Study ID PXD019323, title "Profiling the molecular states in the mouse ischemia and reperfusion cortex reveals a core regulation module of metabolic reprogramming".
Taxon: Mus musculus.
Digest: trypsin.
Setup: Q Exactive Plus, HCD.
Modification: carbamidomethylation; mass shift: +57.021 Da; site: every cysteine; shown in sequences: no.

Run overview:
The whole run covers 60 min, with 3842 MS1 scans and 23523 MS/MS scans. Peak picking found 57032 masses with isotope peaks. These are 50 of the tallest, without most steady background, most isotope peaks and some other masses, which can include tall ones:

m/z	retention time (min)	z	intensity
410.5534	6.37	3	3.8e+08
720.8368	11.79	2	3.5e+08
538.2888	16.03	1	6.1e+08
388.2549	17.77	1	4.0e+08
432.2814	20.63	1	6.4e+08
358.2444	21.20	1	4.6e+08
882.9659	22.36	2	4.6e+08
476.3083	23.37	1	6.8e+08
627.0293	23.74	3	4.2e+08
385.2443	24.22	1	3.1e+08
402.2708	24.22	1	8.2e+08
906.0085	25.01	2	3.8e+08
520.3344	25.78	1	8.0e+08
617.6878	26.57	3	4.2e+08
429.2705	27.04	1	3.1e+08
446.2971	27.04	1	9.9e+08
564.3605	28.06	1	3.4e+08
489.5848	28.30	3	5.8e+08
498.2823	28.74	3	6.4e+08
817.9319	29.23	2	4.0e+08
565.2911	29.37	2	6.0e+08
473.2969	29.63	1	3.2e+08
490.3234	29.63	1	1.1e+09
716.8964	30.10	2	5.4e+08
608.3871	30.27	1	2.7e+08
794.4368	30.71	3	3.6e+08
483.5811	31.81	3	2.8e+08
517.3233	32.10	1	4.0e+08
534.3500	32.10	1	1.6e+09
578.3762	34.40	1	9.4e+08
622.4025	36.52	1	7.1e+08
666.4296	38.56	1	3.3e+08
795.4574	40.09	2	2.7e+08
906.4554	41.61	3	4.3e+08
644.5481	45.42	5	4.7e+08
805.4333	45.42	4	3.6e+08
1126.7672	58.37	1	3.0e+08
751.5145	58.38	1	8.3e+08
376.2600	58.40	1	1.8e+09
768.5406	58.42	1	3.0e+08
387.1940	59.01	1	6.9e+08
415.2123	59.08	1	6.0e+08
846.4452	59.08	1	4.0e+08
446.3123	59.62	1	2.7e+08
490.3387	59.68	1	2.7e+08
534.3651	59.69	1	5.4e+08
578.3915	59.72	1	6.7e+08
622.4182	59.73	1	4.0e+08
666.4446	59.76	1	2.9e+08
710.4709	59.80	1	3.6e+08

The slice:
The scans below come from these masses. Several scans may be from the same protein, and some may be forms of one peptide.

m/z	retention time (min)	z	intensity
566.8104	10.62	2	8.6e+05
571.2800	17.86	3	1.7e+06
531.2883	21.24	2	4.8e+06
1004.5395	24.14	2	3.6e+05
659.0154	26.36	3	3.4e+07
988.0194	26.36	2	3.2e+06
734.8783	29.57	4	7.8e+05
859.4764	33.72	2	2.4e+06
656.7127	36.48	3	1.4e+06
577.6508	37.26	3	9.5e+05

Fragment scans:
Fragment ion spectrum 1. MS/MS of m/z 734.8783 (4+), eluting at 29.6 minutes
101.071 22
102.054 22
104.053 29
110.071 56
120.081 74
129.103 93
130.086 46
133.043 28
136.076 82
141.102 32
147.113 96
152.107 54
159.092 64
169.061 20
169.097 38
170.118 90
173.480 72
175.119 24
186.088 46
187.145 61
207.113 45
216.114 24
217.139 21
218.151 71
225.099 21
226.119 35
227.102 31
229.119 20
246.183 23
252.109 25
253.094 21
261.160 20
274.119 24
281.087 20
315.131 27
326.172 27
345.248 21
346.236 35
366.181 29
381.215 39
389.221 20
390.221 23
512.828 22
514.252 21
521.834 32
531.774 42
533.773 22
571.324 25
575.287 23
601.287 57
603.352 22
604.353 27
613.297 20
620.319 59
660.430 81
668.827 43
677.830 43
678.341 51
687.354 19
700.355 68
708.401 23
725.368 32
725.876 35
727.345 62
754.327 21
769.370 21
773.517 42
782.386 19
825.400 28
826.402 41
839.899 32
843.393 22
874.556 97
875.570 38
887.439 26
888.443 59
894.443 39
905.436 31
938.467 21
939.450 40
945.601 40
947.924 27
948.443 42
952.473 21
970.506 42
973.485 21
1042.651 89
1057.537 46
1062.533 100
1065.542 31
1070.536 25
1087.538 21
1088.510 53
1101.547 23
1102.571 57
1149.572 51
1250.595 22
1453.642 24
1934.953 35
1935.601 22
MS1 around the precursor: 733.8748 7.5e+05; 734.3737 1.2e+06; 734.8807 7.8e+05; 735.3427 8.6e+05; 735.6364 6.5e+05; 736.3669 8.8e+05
Fragment ions: imm Q at 101.071, imm E at 102.054, imm H at 110.071, y(1)-H2O at 129.103, y(1)-NH3 at 130.086, imm C(cam) at 133.043, y(1) at 147.113, b(2)-H2O at 226.119, b(2)-NH3 at 227.102, y(2) at 246.183, y(3) at 345.248, y(9)-H2O^2 at 512.828, y(9)^2 at 521.834, b(5) at 601.287, y(5) at 660.430, b(6) at 700.355, b(13)^2 at 727.345, y(6) at 773.517, b(15)^2 at 839.899, y(7) at 874.556, y(8) at 945.601, b(17)^2 at 947.924, y(9) at 1042.651
Proposed peptide: DKEDLVCSAALHNPQESPATLTK(+86.04)VVK, probability 40%
Source protein: Reticulon-4 (Rtn4, Q99P72), if the peptide is right

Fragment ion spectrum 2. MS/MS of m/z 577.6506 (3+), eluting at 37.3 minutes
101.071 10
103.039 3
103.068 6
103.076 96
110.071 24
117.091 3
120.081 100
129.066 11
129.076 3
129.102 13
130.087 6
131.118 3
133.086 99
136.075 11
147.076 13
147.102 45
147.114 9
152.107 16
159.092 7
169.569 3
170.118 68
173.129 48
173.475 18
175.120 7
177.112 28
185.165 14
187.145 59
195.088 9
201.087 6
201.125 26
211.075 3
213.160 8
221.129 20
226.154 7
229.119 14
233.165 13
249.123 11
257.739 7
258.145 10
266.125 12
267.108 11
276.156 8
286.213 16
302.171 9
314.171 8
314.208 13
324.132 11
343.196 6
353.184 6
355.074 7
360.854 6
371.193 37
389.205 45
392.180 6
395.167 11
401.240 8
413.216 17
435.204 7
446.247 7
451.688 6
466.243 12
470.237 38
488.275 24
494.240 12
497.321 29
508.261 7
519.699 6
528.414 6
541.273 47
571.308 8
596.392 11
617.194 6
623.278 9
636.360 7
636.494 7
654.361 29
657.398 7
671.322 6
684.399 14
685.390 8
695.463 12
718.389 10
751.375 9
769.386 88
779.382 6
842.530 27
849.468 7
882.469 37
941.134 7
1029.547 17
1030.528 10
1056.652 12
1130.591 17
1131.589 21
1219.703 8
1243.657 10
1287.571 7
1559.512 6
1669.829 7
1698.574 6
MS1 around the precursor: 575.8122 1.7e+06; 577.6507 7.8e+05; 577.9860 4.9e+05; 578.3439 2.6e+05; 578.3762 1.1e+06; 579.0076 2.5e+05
Fragment ions: imm H at 110.071, imm F at 120.081, y(1)-H2O at 129.102, y(1)-NH3 at 130.087, a(2) at 147.076, y(1) at 147.114, y(2)-H2O at 258.145, int. AGH at 266.125, y(2) at 276.156, int. VIT at 314.208, int. GHE at 324.132, b(6)-NH3^2 at 343.196, b(3)-H2O at 371.193, b(3) at 389.205, int. AGHE at 395.167, int. SK(+86.04)V at 401.240, y(3) at 413.216, y(4) at 470.237, b(4) at 488.275, y(5) at 541.273, y(6) at 654.361, b(6)-H2O at 684.399, b(6)-NH3 at 685.390, y(7)-H2O at 751.375, y(7) at 769.386, b(7) at 849.468, y(8) at 882.469, y(9) at 1029.547, y(10) at 1130.591, y(10) iso1 at 1131.589, y(11) at 1243.657
Proposed peptide: SSK(+86.04)VITFIDLAGHEK, probability 90%
Source protein: GTP-binding protein 1 (Gtpbp1, O08582)

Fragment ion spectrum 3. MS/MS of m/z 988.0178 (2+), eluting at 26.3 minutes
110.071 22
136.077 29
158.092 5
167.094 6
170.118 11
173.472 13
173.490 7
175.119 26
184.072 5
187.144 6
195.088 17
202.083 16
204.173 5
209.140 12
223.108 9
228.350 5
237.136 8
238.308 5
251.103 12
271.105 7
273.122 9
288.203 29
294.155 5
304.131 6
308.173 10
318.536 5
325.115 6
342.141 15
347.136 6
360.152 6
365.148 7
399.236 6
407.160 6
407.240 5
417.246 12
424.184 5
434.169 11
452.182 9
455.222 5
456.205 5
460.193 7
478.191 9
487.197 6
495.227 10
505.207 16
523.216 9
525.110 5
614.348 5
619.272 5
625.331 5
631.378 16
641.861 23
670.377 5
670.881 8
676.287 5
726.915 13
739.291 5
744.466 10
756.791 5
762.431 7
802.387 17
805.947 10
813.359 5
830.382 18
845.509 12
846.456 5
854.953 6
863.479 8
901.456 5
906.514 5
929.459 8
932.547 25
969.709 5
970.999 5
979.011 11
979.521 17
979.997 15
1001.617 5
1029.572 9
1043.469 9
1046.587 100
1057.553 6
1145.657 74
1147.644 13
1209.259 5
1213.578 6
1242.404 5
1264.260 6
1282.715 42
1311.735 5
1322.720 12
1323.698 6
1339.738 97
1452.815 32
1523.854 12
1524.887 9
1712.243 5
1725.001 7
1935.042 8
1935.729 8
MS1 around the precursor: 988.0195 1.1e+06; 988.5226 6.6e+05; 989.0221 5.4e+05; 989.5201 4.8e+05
Fragment ions: imm H at 110.071, imm Y at 136.077, y(1)-NH3 at 158.092, int. GH-CO at 167.094, y(1) at 175.119, int. SN-H2O at 184.072, int. GH at 195.088, int. SN at 202.083, int. HV-CO at 209.140, a(2) at 223.108, int. HV at 237.136, b(2) at 251.103, int. NSA at 273.122, y(2) at 288.203, int. GHV at 294.155, int. LGH at 308.173, b(3)-H2O at 347.136, int. SNSA at 360.152, b(3) at 365.148, y(3)-H2O at 399.236, int. LGHV at 407.240, y(3) at 417.246, a(4) at 424.184, b(4)-H2O at 434.169, b(4) at 452.182, b(5)-H2O at 505.207, b(5) at 523.216, y(4)-NH3 at 614.348, b(6)-NH3 at 619.272, y(4) at 631.378, y(10)^2 at 641.861, y(11)^2 at 670.377, y(11)^2 iso1 at 670.881, b(7)-NH3 at 676.287, y(12)^2 at 726.915, y(5) at 744.466, y(13)^2 at 762.431, a(8) at 802.387, y(14)^2 at 805.947, b(8)-NH3 at 813.359, b(8) at 830.382, y(6) at 845.509, a(9) at 901.456, b(9) at 929.459, y(7) at 932.547, precursor-H2O^2 at 979.011, precursor-H2O^2 iso1 at 979.521, y(8)-NH3 at 1029.572, y(8) at 1046.587, y(9) at 1145.657, b(12)-H2O at 1213.578, y(10) at 1282.715, y(11)-NH3 at 1322.720, y(11) at 1339.738, y(12) at 1452.815, y(13) at 1523.854
Proposed peptide: YSNSALGHVNSTIK(+86.04)ELR, probability 90%
Source protein: Reticulon-4 (Rtn4, Q99P72)

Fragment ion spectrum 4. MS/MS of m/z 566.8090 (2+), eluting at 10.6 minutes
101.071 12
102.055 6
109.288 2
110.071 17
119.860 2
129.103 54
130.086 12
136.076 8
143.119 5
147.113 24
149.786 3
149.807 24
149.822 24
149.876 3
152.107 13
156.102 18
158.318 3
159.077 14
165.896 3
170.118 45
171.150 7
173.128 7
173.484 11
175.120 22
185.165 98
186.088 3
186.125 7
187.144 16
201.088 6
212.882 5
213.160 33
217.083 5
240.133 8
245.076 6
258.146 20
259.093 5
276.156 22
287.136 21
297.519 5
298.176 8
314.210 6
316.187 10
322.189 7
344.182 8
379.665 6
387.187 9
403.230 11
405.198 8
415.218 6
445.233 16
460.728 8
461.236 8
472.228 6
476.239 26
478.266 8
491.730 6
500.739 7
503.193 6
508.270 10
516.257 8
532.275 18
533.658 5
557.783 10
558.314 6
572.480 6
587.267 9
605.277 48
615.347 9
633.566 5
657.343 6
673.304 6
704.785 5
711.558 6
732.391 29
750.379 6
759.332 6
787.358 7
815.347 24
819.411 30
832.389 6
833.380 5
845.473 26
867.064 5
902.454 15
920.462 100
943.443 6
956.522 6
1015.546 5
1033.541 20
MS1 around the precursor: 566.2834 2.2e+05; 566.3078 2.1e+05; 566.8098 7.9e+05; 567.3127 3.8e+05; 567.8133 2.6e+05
Fragment ions: imm E at 102.055, y(1)-H2O at 129.103, y(1)-NH3 at 130.086, y(1) at 147.113, a(2) at 185.165, int. EA at 201.088, b(2) at 213.160, y(2)-H2O at 258.146, int. EE at 259.093, y(2) at 276.156, int. TK(+86.04)-H2O at 298.176, b(3) at 314.210, int. TK(+86.04) at 316.187, int. K(+86.04)E at 344.182, y(3)-H2O at 387.187, y(3) at 405.198, int. K(+86.04)EA at 415.218, int. TK(+86.04)E at 445.233, y(7)^2 at 460.728, y(4) at 476.239, y(8)-H2O^2 at 508.270, int. LTK(+86.04)E at 558.314, y(5)-H2O at 587.267, y(5) at 605.277, y(6) at 819.411, y(7)-H2O at 902.454, y(7) at 920.462, y(8)-H2O at 1015.546, y(8) at 1033.541
Proposed peptide: VLTK(+86.04)EAEEK, probability 90%
Source protein: Reticulon-4 (Rtn4, Q99P72)

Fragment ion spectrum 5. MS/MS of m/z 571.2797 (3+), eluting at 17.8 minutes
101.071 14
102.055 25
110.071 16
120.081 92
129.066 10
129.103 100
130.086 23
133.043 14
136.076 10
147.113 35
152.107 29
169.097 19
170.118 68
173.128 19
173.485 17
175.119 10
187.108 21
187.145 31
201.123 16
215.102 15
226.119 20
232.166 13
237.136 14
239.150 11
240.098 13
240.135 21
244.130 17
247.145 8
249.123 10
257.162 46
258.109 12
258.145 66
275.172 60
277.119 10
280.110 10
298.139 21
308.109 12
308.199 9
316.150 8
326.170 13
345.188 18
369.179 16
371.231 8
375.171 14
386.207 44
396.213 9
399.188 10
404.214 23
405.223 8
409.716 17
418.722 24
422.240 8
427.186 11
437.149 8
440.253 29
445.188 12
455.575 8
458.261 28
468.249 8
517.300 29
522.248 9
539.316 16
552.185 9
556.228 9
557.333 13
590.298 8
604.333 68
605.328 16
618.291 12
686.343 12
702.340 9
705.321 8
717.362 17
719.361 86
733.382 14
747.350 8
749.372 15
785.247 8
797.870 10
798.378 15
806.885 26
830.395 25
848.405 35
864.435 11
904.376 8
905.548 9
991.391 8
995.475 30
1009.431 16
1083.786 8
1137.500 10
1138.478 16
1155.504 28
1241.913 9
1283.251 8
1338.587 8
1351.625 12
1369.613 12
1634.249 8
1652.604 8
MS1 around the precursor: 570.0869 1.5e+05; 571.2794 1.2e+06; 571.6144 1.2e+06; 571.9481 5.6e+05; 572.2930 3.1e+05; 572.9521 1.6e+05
Fragment ions: imm Q at 101.071, imm E at 102.055, imm F at 120.081, y(1)-H2O at 129.103, y(1)-NH3 at 130.086, imm C(cam) at 133.043, y(1) at 147.113, int. SL-CO at 173.128, a(2) at 187.108, int. SL at 201.123, b(2) at 215.102, int. EQ-H2O at 240.098, int. DK at 244.130, int. FE-CO at 249.123, y(2)-H2O at 257.162, int. EQ at 258.109, y(2)-NH3 at 258.145, y(2) at 275.172, int. FE at 277.119, int. DSL-H2O at 298.139, int. CF at 308.109, int. DSL at 316.150, b(3)-NH3 at 326.170, int. K(+86.04)C at 375.171, y(3)-H2O at 386.207, y(3) at 404.214, int. CFE at 437.149, int. DKK(+86.04) at 458.261, y(4) at 517.300, b(4)-H2O at 539.316, b(4) at 557.333, y(5) at 604.333, int. DKK(+86.04)C at 618.291, y(6)-NH3 at 702.340, b(5) at 717.362, y(6) at 719.361, y(11)^2 at 749.372, y(12)-H2O^2 at 797.870, y(12)-NH3^2 at 798.378, y(12)^2 at 806.885, y(7)-H2O at 830.395, y(7) at 848.405, b(6) at 864.435, y(8) at 995.475, y(9)-H2O at 1137.500, y(9)-NH3 at 1138.478, y(9) at 1155.504, y(10)-H2O at 1351.625
Proposed peptide: VDKK(+86.04)CFEDSLEQK, probability 75%; else VDK(+86.04)KCFEDSLEQK, probability 15%
Positional isomers that this scan does not fully resolve.
Source protein: Reticulon-4 (Rtn4, Q99P72)

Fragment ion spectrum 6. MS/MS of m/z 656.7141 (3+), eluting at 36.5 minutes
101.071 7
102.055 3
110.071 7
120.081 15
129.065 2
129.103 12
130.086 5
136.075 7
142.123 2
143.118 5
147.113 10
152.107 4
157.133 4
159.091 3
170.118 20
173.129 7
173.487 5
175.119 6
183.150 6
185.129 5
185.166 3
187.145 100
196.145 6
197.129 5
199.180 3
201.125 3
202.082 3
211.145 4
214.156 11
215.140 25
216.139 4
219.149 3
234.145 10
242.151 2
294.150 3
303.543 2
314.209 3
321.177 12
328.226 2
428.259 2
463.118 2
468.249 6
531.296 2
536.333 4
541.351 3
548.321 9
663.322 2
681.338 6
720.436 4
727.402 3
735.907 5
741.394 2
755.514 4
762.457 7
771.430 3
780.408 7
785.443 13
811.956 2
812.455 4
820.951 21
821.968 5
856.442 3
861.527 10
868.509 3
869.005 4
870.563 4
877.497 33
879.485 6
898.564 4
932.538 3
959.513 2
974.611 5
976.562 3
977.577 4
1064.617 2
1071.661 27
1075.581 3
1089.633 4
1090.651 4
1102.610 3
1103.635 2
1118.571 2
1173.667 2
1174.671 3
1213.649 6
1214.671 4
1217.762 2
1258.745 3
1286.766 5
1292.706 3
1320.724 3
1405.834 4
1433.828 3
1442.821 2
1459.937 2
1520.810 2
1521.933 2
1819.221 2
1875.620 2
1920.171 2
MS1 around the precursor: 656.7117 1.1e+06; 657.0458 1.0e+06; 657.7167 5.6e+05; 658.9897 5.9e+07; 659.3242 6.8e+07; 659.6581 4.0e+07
Fragment ions: imm F at 120.081, y(1)-H2O at 129.103, y(1)-NH3 at 130.086, y(1) at 147.113, int. LA-CO at 157.133, int. VT-CO at 173.129, int. LA at 185.129, a(2) at 187.145, b(2)-H2O at 197.129, int. VT at 201.125, b(2) at 215.140, y(2) at 234.145, y(3) at 321.177, b(3) at 328.226, y(4) at 468.249, y(12)-NH3^2 at 727.402, y(12)^2 at 735.907, y(13)^2 at 785.443, y(14)-H2O^2 at 811.956, y(14)-NH3^2 at 812.455, y(14)^2 at 820.951, y(7) at 856.442, y(15)^2 at 877.497, y(10) at 1213.649, b(12) at 1286.766
Proposed peptide: TILAVTRPFISSK(+86.04)FSSK, probability 85%
Source protein: Protein prune homolog 2 (Prune2, Q52KR3)

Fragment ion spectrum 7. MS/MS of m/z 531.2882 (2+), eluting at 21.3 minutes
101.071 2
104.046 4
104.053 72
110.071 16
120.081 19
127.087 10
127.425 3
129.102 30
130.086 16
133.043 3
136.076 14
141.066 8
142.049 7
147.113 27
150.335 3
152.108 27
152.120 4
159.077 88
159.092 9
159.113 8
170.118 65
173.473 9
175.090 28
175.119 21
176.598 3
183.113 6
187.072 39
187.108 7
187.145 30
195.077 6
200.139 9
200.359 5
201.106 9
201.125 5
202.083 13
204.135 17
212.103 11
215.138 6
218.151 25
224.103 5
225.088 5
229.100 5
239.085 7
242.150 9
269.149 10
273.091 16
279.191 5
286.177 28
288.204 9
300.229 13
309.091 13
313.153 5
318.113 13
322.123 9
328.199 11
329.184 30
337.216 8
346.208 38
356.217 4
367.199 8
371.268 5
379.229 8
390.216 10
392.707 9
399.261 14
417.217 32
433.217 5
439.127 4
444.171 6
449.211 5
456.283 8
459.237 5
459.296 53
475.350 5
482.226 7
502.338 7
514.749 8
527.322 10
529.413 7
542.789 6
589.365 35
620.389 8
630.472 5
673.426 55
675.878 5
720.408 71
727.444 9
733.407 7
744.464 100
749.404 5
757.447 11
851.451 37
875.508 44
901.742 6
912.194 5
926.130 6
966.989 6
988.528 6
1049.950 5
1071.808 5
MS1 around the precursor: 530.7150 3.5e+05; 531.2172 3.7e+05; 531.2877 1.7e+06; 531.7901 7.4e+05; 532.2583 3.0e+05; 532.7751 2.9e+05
Fragment ions: imm Q at 101.071, imm M at 104.053, y(1)-H2O at 129.102, y(1)-NH3 at 130.086, y(1) at 147.113, a(2) at 159.077, b(2) at 187.072, y(2)-H2O at 200.139, y(2)-NH3 at 201.125, y(2) at 218.151, b(3) at 318.113, y(3)-H2O at 328.199, y(3)-NH3 at 329.184, y(5)^2 at 337.216, y(3) at 346.208, int. AK(+86.04)I at 399.261, int. MAK(+86.04) at 417.217, int. K(+86.04)IQ at 456.283, y(4) at 459.296, int. AK(+86.04)IQ at 527.322, y(5) at 673.426, y(6)-NH3 at 727.444, y(6) at 744.464, y(7) at 875.508
Proposed peptide: DAMAK(+86.04)IQAK, probability 90%
Source protein: Reticulon-4 (Rtn4, Q99P72)

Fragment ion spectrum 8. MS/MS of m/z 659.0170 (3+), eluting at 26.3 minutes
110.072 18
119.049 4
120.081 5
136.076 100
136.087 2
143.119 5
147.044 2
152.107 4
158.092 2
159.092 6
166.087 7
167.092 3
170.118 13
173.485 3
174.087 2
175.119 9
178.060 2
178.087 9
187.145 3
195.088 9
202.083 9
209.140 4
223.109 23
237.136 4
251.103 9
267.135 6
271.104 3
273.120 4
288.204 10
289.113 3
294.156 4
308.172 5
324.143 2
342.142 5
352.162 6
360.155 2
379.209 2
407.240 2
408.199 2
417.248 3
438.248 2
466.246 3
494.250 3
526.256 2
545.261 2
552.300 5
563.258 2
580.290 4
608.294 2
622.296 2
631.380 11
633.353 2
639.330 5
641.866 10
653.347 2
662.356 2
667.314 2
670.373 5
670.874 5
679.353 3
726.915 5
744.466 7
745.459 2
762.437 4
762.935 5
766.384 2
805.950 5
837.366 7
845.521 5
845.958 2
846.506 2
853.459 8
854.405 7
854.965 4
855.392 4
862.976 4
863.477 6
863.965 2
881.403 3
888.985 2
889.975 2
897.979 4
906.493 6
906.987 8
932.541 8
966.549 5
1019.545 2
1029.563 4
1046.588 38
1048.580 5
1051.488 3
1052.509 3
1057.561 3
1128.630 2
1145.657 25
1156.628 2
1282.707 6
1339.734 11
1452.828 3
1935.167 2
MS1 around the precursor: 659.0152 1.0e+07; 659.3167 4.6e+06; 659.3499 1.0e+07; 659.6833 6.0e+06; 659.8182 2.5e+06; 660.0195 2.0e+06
The same neutral mass as scan 3, in a different charge state and at about the same time. Recurring here: scan 3's y(10), y(10)^2, y(11), y(11)^2, y(12), y(12)^2, y(13)^2 and y(14)^2.
Fragment ions: imm H at 110.072, imm Y at 136.076, y(1)-NH3 at 158.092, int. GH-CO at 167.092, int. SN-CO at 174.087, y(1) at 175.119, int. GH at 195.088, int. SN at 202.083, int. HV-CO at 209.140, a(2) at 223.109, int. HV at 237.136, b(2) at 251.103, int. SNS-H2O at 271.104, int. NSA at 273.120, y(2) at 288.204, int. SNS at 289.113, int. GHV at 294.156, int. LGH at 308.172, int. SNSA at 360.155, int. ALGH at 379.209, int. LGHV at 407.240, int. GHVN at 408.199, y(3) at 417.248, y(4) at 631.380, y(10)-NH3^2 at 633.353, y(10)^2 at 641.866, precursor-NH3^3 at 653.347, y(11)^2 at 670.373, y(11)^2 iso1 at 670.874, y(12)^2 at 726.915, y(5) at 744.466, y(13)^2 at 762.437, y(13)^2 iso1 at 762.935, y(14)^2 at 805.950, y(6) at 845.521, y(15)^2 at 862.976, y(15)^2 iso1 at 863.477, y(16)-NH3^2 at 897.979, y(16)^2 at 906.493, y(16)^2 iso1 at 906.987, y(7) at 932.541, y(8)-NH3 at 1029.563, y(8) at 1046.588, y(9)-NH3 at 1128.630, y(9) at 1145.657, y(10) at 1282.707, y(11) at 1339.734, y(12) at 1452.828
Proposed peptide: YSNSALGHVNSTIK(+86.04)ELR, probability 90%
Source protein: Reticulon-4 (Rtn4, Q99P72)

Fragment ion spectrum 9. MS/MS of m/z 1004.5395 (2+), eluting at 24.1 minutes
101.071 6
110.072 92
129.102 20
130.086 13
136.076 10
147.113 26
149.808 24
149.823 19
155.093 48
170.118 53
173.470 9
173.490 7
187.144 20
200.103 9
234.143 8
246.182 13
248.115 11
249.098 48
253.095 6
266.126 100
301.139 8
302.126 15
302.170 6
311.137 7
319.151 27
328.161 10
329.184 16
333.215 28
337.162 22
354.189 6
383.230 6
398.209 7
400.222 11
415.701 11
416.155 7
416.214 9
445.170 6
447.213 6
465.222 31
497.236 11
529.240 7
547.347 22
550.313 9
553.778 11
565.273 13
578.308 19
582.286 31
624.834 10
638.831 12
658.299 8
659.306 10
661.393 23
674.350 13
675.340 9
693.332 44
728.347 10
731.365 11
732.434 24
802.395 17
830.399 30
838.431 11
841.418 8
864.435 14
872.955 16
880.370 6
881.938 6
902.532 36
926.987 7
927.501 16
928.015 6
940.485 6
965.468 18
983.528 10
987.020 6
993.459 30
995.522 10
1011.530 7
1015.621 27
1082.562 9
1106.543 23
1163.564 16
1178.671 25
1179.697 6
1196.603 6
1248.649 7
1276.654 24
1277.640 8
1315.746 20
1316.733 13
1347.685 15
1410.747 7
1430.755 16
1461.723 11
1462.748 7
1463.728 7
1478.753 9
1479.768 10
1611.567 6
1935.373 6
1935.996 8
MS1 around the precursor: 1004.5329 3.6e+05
Fragment ions: imm Q at 101.071, imm H at 110.072, y(1)-H2O at 129.102, y(1)-NH3 at 130.086, imm Y at 136.076, y(1) at 147.113, int. QA at 200.103, y(2) at 246.182, b(2)-H2O at 248.115, b(2)-NH3 at 249.098, int. DH at 253.095, b(2) at 266.126, int. K(+86.04)S at 302.170, b(3)-H2O at 319.151, int. QAQ at 328.161, int. NK(+86.04) at 329.184, y(3) at 333.215, b(3) at 337.162, int. ANK(+86.04) at 400.222, int. DHY at 416.155, int. NK(+86.04)S at 416.214, b(4)-H2O at 447.213, b(4) at 465.222, b(8)^2 at 497.236, int. IDHY at 529.240, y(4) at 547.347, a(5) at 550.313, b(9)^2 at 553.778, b(5) at 578.308, b(10)^2 at 582.286, b(11)^2 at 638.831, y(5) at 661.393, b(12)^2 at 674.350, b(6) at 693.332, b(13)^2 at 731.365, y(6) at 732.434, a(7) at 802.395, b(7) at 830.399, b(14)^2 at 838.431, b(15)-H2O^2 at 872.955, b(15)^2 at 881.938, y(8) at 902.532, y(16)-H2O^2 at 926.987, y(16)-NH3^2 at 927.501, a(8) at 965.468, b(8) at 993.459, precursor-H2O^2 at 995.522, y(9) at 1015.621, b(9) at 1106.543, b(10) at 1163.564, y(10) at 1178.671, a(11) at 1248.649, b(11) at 1276.654, y(11) at 1315.746, b(12) at 1347.685, y(12) at 1430.755, b(13) at 1461.723
Proposed peptide: HQAQIDHYLGLANK(+86.04)SVK, probability 90%
Source protein: Reticulon-4 (Rtn4, Q99P72)

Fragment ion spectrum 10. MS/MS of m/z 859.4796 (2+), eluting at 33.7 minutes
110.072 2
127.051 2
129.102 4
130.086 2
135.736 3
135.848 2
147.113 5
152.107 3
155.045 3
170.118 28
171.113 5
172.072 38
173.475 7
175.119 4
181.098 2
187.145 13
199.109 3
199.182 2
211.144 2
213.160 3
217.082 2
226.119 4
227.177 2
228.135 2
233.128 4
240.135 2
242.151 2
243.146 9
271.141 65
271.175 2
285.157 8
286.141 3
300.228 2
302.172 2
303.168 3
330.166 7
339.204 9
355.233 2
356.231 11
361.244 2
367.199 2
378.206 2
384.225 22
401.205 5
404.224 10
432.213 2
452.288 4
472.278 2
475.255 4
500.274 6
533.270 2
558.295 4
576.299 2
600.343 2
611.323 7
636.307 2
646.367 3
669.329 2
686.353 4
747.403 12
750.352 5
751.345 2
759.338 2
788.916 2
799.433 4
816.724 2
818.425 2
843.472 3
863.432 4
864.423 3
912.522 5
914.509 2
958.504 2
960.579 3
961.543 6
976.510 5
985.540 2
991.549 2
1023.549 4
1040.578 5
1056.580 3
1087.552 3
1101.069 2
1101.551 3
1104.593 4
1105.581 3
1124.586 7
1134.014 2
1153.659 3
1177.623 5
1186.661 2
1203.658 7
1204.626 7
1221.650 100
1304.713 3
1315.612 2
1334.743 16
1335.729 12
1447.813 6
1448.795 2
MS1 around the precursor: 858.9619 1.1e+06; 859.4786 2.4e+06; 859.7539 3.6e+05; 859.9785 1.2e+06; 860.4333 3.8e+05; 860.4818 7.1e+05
Fragment ions: b(2)-NH3 at 155.045, b(2) at 172.072, y(1) at 175.119, int. II-CO at 199.182, int. IP at 211.144, int. VI at 213.160, int. II at 227.177, a(3) at 243.146, b(3) at 271.141, a(4) at 356.231, b(4)-NH3 at 367.199, int. YK(+86.04) at 378.206, b(4) at 384.225, int. TIEG at 401.205, y(4) at 404.224, int. PYK(+86.04) at 475.255, y(5) at 533.270, y(10)^2 at 611.323, y(7) at 747.403, y(8) at 961.543, y(9) at 1124.586, y(10)-H2O at 1203.658, y(10)-NH3 at 1204.626, y(10) at 1221.650, y(11) at 1334.743, y(12) at 1447.813
Proposed peptide: GNVIIPYK(+86.04)TIEGTAR, probability 90%
Source protein: Sodium/calcium exchanger 1 (Q9ET74)

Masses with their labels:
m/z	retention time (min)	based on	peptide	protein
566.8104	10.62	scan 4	VLTK(+86.04)EAEEK	Rtn4
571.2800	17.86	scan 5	VDKK(+86.04)CFEDSLEQK (site uncertain)	Rtn4
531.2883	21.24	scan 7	DAMAK(+86.04)IQAK	Rtn4
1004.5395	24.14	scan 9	HQAQIDHYLGLANK(+86.04)SVK	Rtn4
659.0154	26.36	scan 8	YSNSALGHVNSTIK(+86.04)ELR	Rtn4
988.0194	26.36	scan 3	YSNSALGHVNSTIK(+86.04)ELR	Rtn4
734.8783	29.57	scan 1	DKEDLVCSAALHNPQESPATLTK(+86.04)VVK (only a guess)	Rtn4, if the peptide is right
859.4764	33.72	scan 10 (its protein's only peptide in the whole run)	GNVIIPYK(+86.04)TIEGTAR	Sodium/calcium exchanger 1 (Q9ET74) (rests on one peptide)
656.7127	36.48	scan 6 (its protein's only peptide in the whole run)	TILAVTRPFISSK(+86.04)FSSK	Prune2 (rests on one peptide)
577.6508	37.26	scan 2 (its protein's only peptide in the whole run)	SSK(+86.04)VITFIDLAGHEK	Gtpbp1 (rests on one peptide)

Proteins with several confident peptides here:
- Scans 3, 4, 5, 7, 8 and 9: 5 peptides of Reticulon-4 (Rtn4, Q99P72). These scans cover residues 400-412, 942-950, 1061-1077 and 1128-1153 of its 1162 residues. Scan 1 may belong here too.